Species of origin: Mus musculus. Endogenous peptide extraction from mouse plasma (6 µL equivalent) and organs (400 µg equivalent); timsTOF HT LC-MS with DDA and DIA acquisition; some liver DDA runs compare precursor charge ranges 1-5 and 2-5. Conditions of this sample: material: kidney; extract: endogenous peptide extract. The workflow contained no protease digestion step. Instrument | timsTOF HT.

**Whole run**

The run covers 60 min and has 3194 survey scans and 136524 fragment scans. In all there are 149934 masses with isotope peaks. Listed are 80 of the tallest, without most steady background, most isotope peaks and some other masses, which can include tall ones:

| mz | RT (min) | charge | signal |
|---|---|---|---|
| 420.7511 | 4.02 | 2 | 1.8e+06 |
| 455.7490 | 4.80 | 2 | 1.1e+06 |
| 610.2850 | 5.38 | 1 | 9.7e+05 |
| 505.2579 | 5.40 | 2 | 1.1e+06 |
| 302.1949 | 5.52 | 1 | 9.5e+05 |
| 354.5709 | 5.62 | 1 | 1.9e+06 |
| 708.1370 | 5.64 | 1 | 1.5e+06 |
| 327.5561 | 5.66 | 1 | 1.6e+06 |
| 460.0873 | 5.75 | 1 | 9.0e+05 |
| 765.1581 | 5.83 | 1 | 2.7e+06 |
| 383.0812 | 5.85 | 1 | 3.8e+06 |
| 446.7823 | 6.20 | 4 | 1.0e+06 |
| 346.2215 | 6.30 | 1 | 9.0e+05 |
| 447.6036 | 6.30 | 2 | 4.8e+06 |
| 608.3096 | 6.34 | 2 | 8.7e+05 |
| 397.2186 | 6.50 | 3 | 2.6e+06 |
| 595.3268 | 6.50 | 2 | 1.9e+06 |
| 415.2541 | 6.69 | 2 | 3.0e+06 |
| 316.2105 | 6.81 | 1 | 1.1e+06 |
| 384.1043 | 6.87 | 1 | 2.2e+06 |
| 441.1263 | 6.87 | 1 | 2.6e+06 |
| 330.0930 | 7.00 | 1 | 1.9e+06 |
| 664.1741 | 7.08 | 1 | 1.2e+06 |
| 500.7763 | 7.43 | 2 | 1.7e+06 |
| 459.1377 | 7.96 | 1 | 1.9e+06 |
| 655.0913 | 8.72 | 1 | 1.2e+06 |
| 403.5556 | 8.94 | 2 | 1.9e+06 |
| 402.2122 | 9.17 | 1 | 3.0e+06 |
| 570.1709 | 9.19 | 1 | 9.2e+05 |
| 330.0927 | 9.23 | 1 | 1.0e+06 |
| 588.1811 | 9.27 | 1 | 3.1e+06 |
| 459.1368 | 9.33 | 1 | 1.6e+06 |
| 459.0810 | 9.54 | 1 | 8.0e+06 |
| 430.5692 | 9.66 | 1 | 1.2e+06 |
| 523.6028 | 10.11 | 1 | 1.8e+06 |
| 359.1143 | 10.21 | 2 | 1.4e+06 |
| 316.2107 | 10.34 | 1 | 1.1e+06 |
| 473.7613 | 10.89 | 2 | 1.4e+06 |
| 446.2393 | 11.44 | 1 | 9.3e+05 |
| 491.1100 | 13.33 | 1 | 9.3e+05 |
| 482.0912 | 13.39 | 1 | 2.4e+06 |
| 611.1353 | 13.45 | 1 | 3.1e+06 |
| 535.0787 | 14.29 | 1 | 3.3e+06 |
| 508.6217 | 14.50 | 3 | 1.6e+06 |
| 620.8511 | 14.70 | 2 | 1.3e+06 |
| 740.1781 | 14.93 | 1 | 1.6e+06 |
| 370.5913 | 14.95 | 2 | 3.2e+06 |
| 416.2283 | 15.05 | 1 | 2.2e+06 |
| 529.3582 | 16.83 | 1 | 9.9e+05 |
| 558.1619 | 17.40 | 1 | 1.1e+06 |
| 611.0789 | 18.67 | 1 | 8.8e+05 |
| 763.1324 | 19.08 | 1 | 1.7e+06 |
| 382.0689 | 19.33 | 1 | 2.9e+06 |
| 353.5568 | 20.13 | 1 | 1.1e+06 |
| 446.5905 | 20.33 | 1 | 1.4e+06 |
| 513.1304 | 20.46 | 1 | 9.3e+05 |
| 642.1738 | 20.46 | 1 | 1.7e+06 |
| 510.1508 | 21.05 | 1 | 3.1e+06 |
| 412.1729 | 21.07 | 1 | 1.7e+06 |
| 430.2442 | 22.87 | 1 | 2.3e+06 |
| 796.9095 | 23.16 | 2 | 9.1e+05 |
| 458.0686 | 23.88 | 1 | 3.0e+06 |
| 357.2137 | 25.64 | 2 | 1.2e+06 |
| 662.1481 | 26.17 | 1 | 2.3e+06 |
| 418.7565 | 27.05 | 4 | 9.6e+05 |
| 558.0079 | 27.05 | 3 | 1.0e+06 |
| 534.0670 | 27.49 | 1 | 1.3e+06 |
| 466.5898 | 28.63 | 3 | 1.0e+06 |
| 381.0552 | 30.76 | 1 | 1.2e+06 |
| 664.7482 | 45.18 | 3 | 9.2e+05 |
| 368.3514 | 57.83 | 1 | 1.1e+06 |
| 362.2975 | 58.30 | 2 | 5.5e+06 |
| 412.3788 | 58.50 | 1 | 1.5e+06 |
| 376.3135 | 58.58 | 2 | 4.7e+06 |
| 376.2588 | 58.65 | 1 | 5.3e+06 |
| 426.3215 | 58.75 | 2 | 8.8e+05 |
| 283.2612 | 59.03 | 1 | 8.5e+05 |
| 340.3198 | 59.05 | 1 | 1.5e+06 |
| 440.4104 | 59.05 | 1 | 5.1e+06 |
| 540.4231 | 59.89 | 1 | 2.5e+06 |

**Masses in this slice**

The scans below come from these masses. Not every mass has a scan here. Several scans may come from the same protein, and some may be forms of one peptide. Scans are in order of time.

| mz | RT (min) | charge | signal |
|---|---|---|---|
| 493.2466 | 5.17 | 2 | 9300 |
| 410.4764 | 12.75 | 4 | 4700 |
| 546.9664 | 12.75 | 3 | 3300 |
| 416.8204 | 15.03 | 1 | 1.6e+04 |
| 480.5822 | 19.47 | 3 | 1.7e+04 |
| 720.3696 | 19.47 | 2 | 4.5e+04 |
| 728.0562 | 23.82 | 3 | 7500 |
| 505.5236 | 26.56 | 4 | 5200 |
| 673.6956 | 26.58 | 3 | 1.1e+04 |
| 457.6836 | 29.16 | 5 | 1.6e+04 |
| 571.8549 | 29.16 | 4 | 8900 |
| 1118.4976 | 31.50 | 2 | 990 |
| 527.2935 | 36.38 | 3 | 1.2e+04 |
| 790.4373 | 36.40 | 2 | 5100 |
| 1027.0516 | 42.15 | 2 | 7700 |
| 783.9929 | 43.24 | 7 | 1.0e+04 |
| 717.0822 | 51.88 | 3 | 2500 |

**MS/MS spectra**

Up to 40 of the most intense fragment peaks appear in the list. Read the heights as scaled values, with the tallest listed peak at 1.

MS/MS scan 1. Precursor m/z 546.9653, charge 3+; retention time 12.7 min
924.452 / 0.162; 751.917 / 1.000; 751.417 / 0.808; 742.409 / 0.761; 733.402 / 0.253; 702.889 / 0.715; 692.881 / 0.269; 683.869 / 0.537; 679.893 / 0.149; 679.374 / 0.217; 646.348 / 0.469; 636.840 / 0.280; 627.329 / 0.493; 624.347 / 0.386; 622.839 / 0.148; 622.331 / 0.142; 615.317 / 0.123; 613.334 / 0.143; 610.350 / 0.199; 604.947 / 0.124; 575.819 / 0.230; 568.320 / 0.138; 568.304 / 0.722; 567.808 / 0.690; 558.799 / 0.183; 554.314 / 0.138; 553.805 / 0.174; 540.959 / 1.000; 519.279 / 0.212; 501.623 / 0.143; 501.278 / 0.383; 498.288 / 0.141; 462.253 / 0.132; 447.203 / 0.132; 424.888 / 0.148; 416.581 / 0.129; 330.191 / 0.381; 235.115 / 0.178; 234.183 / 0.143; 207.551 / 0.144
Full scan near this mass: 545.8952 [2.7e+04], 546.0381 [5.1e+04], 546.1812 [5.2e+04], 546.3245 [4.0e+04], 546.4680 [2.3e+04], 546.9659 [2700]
Top hit: HPLGGSGSRITAHLVH 0.90
From: 3-ketoacyl-CoA thiolase, mitochondrial (Acaa2, Q8BWT1)
Peaks accounted for:
540.959  prec-H2O 3+
751.917  y15 2+ iso1
751.417  y15 2+
742.409  b15 2+
568.304  b12 2+ iso1
702.889  y14 2+
567.808  b12 2+
683.869  b14-H2O 2+
627.329  b13-H2O 2+
646.348  y13 2+
501.278  y15 3+
330.191  b3-H2O
692.881  b14 2+
733.402  b15-H2O 2+
558.799  b12-H2O 2+
235.115  b2
462.253  b5

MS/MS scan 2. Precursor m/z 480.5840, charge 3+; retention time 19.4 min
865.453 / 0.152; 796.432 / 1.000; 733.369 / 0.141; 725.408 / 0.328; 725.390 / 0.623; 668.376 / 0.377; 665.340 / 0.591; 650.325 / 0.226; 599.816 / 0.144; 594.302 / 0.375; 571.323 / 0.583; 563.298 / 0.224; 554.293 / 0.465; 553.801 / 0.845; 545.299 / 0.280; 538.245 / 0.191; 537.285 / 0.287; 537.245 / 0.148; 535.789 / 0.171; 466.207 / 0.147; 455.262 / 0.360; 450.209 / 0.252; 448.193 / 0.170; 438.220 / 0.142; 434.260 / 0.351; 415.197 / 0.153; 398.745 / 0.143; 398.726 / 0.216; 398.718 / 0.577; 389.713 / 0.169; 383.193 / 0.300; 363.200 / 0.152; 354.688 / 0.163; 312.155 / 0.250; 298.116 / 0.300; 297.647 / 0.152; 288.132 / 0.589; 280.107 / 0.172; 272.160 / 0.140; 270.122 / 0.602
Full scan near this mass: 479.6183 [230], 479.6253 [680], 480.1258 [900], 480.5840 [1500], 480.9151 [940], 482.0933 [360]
Top hit: EWQSLAGPHSSKL 0.99
From: Peroxisomal bifunctional enzyme (Ehhadh, Q9DBM2)
Peaks accounted for:
796.432  y8
553.801  y11-H2O 2+
725.390  y7
288.132  a2
571.323  y5
398.718  y8 2+
554.293  y5-NH3
668.376  y6
455.262  y9 2+
434.260  y4
298.116  b2-H2O
538.245  b10-H2O 2+
389.713  y8-H2O 2+
354.688  y7-NH3 2+
363.200  y7 2+
272.160  internal SLA

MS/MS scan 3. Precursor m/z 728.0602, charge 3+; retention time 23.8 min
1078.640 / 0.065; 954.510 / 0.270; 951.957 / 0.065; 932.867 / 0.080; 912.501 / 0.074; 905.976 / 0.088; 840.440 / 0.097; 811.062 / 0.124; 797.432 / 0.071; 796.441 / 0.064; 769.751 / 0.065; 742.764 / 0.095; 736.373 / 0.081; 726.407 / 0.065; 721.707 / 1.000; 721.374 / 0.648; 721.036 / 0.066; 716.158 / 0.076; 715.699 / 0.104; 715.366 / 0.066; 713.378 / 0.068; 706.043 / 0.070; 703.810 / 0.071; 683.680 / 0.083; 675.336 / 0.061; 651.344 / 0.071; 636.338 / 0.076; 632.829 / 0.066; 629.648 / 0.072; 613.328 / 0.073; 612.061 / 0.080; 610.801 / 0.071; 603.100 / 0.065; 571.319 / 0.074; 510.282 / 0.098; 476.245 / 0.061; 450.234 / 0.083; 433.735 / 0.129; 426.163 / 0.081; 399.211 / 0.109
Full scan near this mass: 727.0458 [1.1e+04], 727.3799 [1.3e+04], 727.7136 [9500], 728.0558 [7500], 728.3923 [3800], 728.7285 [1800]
Top hit: unidentified

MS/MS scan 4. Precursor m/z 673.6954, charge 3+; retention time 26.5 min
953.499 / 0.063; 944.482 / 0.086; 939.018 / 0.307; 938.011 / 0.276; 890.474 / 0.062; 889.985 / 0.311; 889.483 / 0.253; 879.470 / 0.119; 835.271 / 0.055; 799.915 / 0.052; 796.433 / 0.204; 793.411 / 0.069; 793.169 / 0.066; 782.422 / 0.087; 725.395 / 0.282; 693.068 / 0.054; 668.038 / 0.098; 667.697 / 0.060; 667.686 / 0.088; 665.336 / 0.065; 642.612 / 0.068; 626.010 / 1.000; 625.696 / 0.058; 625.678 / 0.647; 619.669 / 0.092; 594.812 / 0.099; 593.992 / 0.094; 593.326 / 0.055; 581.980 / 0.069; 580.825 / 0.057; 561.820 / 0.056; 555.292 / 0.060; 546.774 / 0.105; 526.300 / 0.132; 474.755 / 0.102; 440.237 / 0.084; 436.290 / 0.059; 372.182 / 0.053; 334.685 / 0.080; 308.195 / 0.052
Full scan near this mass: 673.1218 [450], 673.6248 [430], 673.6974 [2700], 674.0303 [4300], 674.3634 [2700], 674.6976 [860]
Top hit: GSPPLKEWQSLAGPHSSKL 0.90
From: Peroxisomal bifunctional enzyme (Ehhadh, Q9DBM2)
Peaks accounted for:
626.010  y17 3+ iso1
625.678  y17 3+
889.985  y16 2+ iso1
725.395  y7
938.011  y17 2+
889.483  y16 2+
796.433  y8
546.774  b10-H2O 2+
667.686  prec-H2O 3+
782.422  internal PLKEWQ
944.482  b18 2+
793.411  b15 2+
436.290  internal PPLK
593.326  y16 3+
308.195  internal PPL

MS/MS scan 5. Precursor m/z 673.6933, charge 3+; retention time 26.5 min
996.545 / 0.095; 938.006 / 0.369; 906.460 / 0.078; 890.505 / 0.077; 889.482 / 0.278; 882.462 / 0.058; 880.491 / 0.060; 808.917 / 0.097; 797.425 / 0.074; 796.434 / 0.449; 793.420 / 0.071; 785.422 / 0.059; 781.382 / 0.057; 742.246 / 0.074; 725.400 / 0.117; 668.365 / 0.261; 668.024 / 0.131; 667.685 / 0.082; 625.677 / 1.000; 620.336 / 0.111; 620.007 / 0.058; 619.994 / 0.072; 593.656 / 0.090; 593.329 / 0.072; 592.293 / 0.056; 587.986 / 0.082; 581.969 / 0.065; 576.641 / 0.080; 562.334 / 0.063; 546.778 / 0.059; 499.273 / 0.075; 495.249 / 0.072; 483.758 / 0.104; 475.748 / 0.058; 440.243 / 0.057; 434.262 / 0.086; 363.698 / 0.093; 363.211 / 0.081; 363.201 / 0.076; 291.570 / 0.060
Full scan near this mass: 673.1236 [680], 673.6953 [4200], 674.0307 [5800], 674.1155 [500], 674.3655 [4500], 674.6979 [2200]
The same precursor as scan 4 and at about the same time. Recurring here: scan 4's b15 2+, y7, y8, y16 2+, y16 3+, y17 2+ and y17 3+.
Top hit: GSPPLKEWQSLAGPHSSKL 0.90
From: Peroxisomal bifunctional enzyme (Ehhadh, Q9DBM2)
Peaks accounted for:
625.677  y17 3+
796.434  y8
938.006  y17 2+
889.482  y16 2+
668.365  y6
668.024  prec-NH3 3+
725.400  y7
996.545  y10
434.262  y4
667.685  prec-H2O 3+
363.201  y7 2+
593.329  y16 3+
793.420  b15 2+
562.334  b6-H2O
880.491  y16-H2O 2+
546.778  b10-H2O 2+

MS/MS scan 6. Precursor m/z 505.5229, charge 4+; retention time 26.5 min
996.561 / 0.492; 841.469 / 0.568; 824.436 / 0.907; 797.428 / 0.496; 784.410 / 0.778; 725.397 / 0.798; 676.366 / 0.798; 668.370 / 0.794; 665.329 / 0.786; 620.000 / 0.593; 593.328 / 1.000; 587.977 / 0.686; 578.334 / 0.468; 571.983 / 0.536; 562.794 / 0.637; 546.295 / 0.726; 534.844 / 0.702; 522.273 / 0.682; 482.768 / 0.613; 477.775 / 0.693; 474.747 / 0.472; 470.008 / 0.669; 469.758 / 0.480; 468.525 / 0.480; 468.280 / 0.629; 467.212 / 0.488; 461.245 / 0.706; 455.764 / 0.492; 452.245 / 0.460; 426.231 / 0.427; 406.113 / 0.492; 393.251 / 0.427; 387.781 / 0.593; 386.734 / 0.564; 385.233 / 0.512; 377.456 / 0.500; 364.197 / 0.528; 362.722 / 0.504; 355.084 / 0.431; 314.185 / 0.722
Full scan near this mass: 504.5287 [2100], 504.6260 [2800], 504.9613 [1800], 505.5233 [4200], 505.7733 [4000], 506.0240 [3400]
The same neutral mass as scan 5, in a different charge state and at about the same time. The peaks in common include that scan's y6, y7, y10 and y16 3+.
Top hit: GSPPLKEWQSLAGPHSSKL 0.90
From: Peroxisomal bifunctional enzyme (Ehhadh, Q9DBM2)
Peaks accounted for:
593.328  y16 3+
676.366  b13 2+
725.397  y7
668.370  y6
784.410  y14 2+
468.280  internal PLKE
996.561  y10
452.245  b5

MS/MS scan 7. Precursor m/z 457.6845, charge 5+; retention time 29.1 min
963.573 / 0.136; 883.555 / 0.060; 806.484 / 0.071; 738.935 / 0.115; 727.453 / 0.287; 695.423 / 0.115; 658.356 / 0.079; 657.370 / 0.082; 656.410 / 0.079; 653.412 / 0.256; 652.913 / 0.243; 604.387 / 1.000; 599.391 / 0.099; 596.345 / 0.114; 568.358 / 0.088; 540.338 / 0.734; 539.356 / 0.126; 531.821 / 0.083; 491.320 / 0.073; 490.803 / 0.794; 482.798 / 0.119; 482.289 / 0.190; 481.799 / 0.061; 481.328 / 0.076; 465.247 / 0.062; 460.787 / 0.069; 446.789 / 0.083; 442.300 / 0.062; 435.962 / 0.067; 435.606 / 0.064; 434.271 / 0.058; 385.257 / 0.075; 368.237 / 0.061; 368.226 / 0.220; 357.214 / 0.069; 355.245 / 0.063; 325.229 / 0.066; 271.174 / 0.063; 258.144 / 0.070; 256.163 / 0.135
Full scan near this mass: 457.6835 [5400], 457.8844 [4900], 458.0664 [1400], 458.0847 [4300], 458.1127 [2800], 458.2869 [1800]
Top hit: PILKSLGVGDPKVPRAGTLPLR 0.99
From: Exocyst complex component 3-like 2 (Exoc3l2, D3YUP5)
Peaks accounted for:
604.387  y11 2+
490.803  y9 2+
540.338  y10 2+
727.453  y7
653.412  b13 2+ iso1
652.913  b13 2+
368.226  y3-NH3
482.289  y9-NH3 2+
963.573  y9-NH3
539.356  b5
738.935  y14 2+
596.345  b18 3+
599.391  y5
531.821  y10-NH3 2+
656.410  y6
481.328  internal KVPR
385.257  y3
806.484  b16-NH3 2+
258.144  internal SLG
357.214  internal SLGV
435.606  b13 3+
271.174  y2-NH3
442.300  internal ILKS
481.799  y9-H2O 2+
883.555  y8

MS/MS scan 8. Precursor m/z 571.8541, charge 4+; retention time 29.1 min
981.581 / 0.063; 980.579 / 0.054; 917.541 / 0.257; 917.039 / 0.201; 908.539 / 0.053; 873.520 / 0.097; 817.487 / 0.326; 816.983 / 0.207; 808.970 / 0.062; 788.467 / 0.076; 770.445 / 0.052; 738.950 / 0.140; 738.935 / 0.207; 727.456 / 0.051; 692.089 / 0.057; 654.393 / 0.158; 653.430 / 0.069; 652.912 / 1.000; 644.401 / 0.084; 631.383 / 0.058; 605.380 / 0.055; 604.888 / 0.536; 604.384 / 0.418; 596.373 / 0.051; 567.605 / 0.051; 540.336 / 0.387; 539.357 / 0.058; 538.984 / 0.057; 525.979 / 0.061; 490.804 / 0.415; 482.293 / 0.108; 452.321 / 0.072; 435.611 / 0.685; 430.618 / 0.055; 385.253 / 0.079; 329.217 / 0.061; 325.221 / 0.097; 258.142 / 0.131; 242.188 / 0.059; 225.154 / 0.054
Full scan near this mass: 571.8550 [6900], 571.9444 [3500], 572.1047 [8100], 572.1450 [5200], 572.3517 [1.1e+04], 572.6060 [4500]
The same neutral mass as scan 7, in a different charge state and at about the same time. Recurring here: scan 7's b13 2+, b13 3+, y3, y7, y9 2+, y10 2+, y11 2+ and y14 2+.
Top hit: PILKSLGVGDPKVPRAGTLPLR 0.99
From: Exocyst complex component 3-like 2 (Exoc3l2, D3YUP5)
Peaks accounted for:
652.912  b13 2+
435.611  b13 3+
604.888  y11 2+ iso1
604.384  y11 2+
490.804  y9 2+
540.336  y10 2+
817.487  y16 2+ iso1
917.541  y18 2+ iso1
738.935  y14 2+
816.983  y16 2+
917.039  y18 2+
654.393  y19 3+
258.142  internal SLG
482.293  y9-NH3 2+
325.221  internal PKV
873.520  y17 2+
644.401  y12-NH3 2+
385.253  y3
788.467  y15 2+
452.321  b4
981.581  b10 iso1
329.217  internal LKS
525.979  y15 3+
242.188  internal LK
539.357  b5
692.089  y20 3+
980.579  b10
908.539  y18-NH3 2+
727.456  y7
567.605  prec-NH3 4+

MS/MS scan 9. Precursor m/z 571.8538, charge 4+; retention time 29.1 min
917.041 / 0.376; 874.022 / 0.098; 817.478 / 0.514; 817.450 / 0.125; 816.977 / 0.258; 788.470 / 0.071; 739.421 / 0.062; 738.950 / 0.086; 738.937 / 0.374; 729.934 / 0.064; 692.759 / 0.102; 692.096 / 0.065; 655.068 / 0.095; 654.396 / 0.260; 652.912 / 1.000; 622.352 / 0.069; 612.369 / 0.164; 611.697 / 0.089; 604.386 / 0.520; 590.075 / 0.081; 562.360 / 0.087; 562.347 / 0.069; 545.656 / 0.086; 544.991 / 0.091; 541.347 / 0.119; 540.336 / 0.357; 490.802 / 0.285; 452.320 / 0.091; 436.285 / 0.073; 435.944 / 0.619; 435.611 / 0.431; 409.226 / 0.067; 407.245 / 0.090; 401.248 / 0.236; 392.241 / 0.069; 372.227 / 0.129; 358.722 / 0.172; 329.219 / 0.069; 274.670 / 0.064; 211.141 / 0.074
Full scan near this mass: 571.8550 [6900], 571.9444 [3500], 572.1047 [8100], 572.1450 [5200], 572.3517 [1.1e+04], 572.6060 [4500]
The same neutral mass as scan 7, at another charge and at about the same time. Shared peaks include that scan's b13 2+, b13 3+, y10 2+, y11 2+ and y14 2+.
Top hit: PILKSLGVGDPKVPRAGTLPLR 0.90
From: Exocyst complex component 3-like 2 (Exoc3l2, D3YUP5)
Peaks accounted for:
652.912  b13 2+
435.944  b13 3+ iso1
604.386  y11 2+
435.611  b13 3+
917.041  y18 2+
738.937  y14 2+
540.336  y10 2+
490.802  b10 2+
654.396  y19 3+
816.977  y16 2+
452.320  b4
544.991  y16 3+
611.697  y18 3+
211.141  b2
788.470  y15 2+
329.219  internal LKS
692.096  y20 3+
729.934  y14-H2O 2+

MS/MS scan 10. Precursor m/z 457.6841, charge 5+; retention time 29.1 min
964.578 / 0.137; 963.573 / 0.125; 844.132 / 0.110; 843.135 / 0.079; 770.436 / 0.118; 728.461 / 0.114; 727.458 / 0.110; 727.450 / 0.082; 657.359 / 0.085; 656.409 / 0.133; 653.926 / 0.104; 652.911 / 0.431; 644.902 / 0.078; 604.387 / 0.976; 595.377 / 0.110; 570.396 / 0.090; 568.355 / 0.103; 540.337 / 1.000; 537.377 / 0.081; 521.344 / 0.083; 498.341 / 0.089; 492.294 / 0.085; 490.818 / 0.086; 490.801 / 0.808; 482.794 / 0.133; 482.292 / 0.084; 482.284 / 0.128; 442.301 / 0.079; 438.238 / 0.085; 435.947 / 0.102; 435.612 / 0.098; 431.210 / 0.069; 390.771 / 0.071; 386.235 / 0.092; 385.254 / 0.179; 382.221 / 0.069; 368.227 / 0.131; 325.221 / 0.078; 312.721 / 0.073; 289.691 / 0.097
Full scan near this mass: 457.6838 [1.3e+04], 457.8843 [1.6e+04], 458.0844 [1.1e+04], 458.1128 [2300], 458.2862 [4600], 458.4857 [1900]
Same neutral mass as scan 9, in a different charge state and at about the same time. The peaks in common include that scan's b10 2+, b13 2+, y10 2+ and y11 2+.
Top hit: PILKSLGVGDPKVPRAGTLPLR 0.90
From: Exocyst complex component 3-like 2 (Exoc3l2, D3YUP5)
Peaks accounted for:
540.337  y10 2+
604.387  y11 2+
490.801  b10 2+
652.911  b13 2+
385.254  y3
964.578  y9-NH3 iso1
656.409  y6
368.227  y3-NH3
482.284  b10-NH3 2+
963.573  y9-NH3
595.377  y11-H2O 2+
435.947  y12 3+ iso1
435.612  y12 3+
498.341  y4
482.292  y9-NH3 2+
521.344  b5-H2O
727.450  y7
442.301  internal ILKS
382.221  internal PRAG

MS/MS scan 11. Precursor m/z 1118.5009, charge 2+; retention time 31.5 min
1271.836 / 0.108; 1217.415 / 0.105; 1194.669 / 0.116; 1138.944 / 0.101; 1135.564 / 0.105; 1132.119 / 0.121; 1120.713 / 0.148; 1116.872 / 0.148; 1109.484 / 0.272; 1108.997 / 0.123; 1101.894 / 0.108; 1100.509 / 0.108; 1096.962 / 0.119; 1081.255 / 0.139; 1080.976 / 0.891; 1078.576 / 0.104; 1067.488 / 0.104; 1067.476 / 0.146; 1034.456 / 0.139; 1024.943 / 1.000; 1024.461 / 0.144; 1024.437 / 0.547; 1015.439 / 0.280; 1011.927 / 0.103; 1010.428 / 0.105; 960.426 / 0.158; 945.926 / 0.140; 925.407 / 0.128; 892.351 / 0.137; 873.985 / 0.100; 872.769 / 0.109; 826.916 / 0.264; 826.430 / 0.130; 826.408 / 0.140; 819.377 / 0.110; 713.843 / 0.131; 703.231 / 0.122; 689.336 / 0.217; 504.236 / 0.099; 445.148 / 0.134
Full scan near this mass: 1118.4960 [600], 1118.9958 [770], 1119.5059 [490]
Top hit: SSRNPFEDTPTLEEEDAELG 0.90
From: Exocyst complex component 3-like 2 (Exoc3l2, D3YUP5)
Peaks accounted for:
1024.943  b18 2+ iso1
1080.976  b19 2+
1024.437  b18 2+
1015.439  b18-H2O 2+
1109.484  prec-H2O 2+
689.336  b6
1034.456  b9
504.236  y5

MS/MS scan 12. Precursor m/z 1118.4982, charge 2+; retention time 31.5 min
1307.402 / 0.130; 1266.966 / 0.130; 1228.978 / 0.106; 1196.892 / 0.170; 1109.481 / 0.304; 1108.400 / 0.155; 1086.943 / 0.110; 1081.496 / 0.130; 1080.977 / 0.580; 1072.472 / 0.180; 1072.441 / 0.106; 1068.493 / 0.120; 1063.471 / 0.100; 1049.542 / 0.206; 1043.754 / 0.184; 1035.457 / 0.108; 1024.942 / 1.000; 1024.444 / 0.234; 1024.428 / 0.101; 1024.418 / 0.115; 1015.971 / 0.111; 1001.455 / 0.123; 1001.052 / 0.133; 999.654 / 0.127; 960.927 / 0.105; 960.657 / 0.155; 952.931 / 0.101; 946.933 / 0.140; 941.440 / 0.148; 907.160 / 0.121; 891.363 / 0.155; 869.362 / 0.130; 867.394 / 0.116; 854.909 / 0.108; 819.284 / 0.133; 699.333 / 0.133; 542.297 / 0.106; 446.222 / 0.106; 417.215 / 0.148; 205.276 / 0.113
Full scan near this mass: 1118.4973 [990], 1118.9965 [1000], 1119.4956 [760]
Top hit: SSRNPFEDTPTLEEEDAELG 0.60
From: Exocyst complex component 3-like 2 (Exoc3l2, D3YUP5), if the peptide is right
Peaks accounted for:
1080.977  b19 2+
1109.481  prec-H2O 2+
1024.444  b18 2+
1072.472  b19-NH3 2+
891.363  y8

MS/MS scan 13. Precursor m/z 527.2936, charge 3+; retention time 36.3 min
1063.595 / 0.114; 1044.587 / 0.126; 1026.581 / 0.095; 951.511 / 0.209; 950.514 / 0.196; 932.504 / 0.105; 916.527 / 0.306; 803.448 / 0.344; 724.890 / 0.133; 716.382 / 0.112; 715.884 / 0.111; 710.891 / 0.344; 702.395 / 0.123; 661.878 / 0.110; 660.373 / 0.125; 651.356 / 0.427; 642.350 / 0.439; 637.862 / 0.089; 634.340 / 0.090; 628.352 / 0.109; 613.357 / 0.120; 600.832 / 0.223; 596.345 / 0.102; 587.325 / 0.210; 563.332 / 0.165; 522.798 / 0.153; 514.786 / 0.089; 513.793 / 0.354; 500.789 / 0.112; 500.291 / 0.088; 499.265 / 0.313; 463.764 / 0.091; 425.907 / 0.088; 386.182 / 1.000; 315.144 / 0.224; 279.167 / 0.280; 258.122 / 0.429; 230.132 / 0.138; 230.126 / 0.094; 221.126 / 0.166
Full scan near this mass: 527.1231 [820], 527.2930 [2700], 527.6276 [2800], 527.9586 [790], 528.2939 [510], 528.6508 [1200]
Top hit: AWQIGKKGTVMTFL 0.90
From: D-dopachrome decarboxylase (Ddt, O35215)
Peaks accounted for:
386.182  b3
642.350  b12-H2O 2+
258.122  b2
651.356  b12 2+
499.265  b4
279.167  y2
315.144  internal WQ
600.832  b11 2+
724.890  b13 2+
1063.595  y10-H2O
716.382  b13-NH3 2+
715.884  b13-H2O 2+
661.878  y12 2+
230.126  a2

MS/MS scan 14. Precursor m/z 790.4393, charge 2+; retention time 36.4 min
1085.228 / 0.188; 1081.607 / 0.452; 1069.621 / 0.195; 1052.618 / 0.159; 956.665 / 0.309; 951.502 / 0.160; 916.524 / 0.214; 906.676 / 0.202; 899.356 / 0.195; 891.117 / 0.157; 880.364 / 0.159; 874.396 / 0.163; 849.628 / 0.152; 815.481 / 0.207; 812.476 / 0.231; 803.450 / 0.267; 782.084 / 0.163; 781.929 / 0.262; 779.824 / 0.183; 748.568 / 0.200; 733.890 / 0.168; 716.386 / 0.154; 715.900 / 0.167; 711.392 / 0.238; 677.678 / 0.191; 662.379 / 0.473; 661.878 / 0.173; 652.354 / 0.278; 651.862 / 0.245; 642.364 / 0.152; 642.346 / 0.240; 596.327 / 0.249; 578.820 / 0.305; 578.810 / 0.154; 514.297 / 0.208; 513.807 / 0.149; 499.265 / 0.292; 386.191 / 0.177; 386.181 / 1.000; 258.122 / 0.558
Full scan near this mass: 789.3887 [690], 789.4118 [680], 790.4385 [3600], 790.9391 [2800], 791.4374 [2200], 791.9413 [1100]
The same neutral mass as scan 13, at another charge and at about the same time. Recurring here: scan 13's b2, b3, b4 and y12 2+.
Top hit: AWQIGKKGTVMTFL 0.90
From: D-dopachrome decarboxylase (Ddt, O35215)
Peaks accounted for:
386.181  b3
258.122  b2
1081.607  y10
499.265  b4
781.929  prec-NH3 2+
642.346  b12-H2O 2+
812.476  b7
1069.621  b10
661.878  y12 2+

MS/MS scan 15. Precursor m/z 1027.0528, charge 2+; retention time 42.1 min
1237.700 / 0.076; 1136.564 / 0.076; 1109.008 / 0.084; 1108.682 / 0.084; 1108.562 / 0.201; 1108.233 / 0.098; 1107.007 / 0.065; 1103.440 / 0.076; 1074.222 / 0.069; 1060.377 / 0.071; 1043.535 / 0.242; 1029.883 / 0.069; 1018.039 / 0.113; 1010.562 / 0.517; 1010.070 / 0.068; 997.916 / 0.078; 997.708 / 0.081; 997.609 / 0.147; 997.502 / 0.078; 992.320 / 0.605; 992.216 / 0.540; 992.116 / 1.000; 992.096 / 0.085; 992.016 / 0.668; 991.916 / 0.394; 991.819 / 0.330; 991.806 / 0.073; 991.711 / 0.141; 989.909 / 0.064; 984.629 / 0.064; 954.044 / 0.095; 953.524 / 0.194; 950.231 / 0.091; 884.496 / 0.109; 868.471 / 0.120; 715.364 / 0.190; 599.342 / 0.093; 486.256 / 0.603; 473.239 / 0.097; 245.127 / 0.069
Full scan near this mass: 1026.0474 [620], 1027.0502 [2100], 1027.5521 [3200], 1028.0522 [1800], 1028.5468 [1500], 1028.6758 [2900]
Top hit: PFVELETNLPASRIPAGLE 0.99
From: D-dopachrome decarboxylase (Ddt, O35215)
Peaks accounted for:
486.256  y5
1010.562  y10
1043.535  b9
953.524  b18 2+
715.364  b6
868.471  b16 2+
1018.039  prec-H2O 2+
473.239  b4
599.342  y6
1237.700  y12
245.127  b2

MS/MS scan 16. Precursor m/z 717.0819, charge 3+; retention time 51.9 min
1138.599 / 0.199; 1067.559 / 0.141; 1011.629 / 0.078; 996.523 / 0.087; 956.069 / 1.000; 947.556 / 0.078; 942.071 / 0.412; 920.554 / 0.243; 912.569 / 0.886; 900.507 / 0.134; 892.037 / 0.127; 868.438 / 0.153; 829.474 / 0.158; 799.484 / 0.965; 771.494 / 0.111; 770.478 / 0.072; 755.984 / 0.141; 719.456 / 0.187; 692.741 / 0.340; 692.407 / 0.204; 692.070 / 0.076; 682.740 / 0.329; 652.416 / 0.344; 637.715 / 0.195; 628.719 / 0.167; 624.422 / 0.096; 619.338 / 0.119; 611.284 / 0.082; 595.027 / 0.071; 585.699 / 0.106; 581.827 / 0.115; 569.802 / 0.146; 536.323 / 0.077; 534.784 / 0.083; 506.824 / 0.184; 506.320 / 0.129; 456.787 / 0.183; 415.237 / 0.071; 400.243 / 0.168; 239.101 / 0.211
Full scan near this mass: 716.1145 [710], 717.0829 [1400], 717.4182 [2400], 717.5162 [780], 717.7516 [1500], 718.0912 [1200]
Top hit: (+42.01)-ALLRGVFIVAAKRTPFGAYG 0.99
From: 3-ketoacyl-CoA thiolase, mitochondrial (Acaa2, Q8BWT1)
Peaks accounted for:
956.069  b18 2+
799.484  b7
912.569  b8
652.416  b6
920.554  b17 2+
239.101  y2
1138.599  y11
719.456  b13 2+
456.787  b8 2+
400.243  b7 2+
868.438  y8
569.802  y11 2+
1067.559  y10
506.320  b9 2+
892.037  b16 2+
619.338  y12 2+
624.422  a6
996.523  y9
611.284  y6
1011.629  b9
947.556  b18-NH3 2+
536.323  b5-NH3

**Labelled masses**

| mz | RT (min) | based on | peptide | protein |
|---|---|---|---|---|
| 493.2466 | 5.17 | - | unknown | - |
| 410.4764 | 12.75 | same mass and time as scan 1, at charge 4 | HPLGGSGSRITAHLVH | Acaa2 |
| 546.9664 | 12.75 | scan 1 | HPLGGSGSRITAHLVH | Acaa2 |
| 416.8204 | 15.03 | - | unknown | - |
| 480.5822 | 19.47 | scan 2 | EWQSLAGPHSSKL | Ehhadh |
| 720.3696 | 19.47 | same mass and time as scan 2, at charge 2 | EWQSLAGPHSSKL | Ehhadh |
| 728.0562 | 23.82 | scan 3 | unknown | - |
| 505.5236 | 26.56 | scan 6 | GSPPLKEWQSLAGPHSSKL | Ehhadh |
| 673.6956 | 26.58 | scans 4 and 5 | GSPPLKEWQSLAGPHSSKL | Ehhadh |
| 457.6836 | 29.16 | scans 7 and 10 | PILKSLGVGDPKVPRAGTLPLR | Exoc3l2 |
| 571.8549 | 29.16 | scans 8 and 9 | PILKSLGVGDPKVPRAGTLPLR | Exoc3l2 |
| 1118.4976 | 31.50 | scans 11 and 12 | SSRNPFEDTPTLEEEDAELG | Exoc3l2 |
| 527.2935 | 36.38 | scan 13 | AWQIGKKGTVMTFL | Ddt |
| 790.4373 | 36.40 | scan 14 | AWQIGKKGTVMTFL | Ddt |
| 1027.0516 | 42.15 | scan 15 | PFVELETNLPASRIPAGLE | Ddt |
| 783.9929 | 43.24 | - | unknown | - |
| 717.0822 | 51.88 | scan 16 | (+42.01)-ALLRGVFIVAAKRTPFGAYG | Acaa2 |

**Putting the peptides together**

- Scans 1 and 16: 2 peptides of 3-ketoacyl-CoA thiolase, mitochondrial (Acaa2, Q8BWT1). These scans cover residues 2-21 and 352-367 of its 397 residues.
- Scans 2, 4, 5 and 6: 2 peptides of Peroxisomal bifunctional enzyme (Ehhadh, Q9DBM2). These scans cover residues 700-718 of its 718 residues.
- Scans 7, 8, 9, 10 and 11: 2 peptides of Exocyst complex component 3-like 2 (Exoc3l2, D3YUP5). These scans cover residues 2-43 of its 789 residues. Scan 12 may belong here too.
- Scans 13, 14 and 15: 2 peptides of D-dopachrome decarboxylase (Ddt, O35215). These scans cover residues 2-20 and 105-118 of its 118 residues.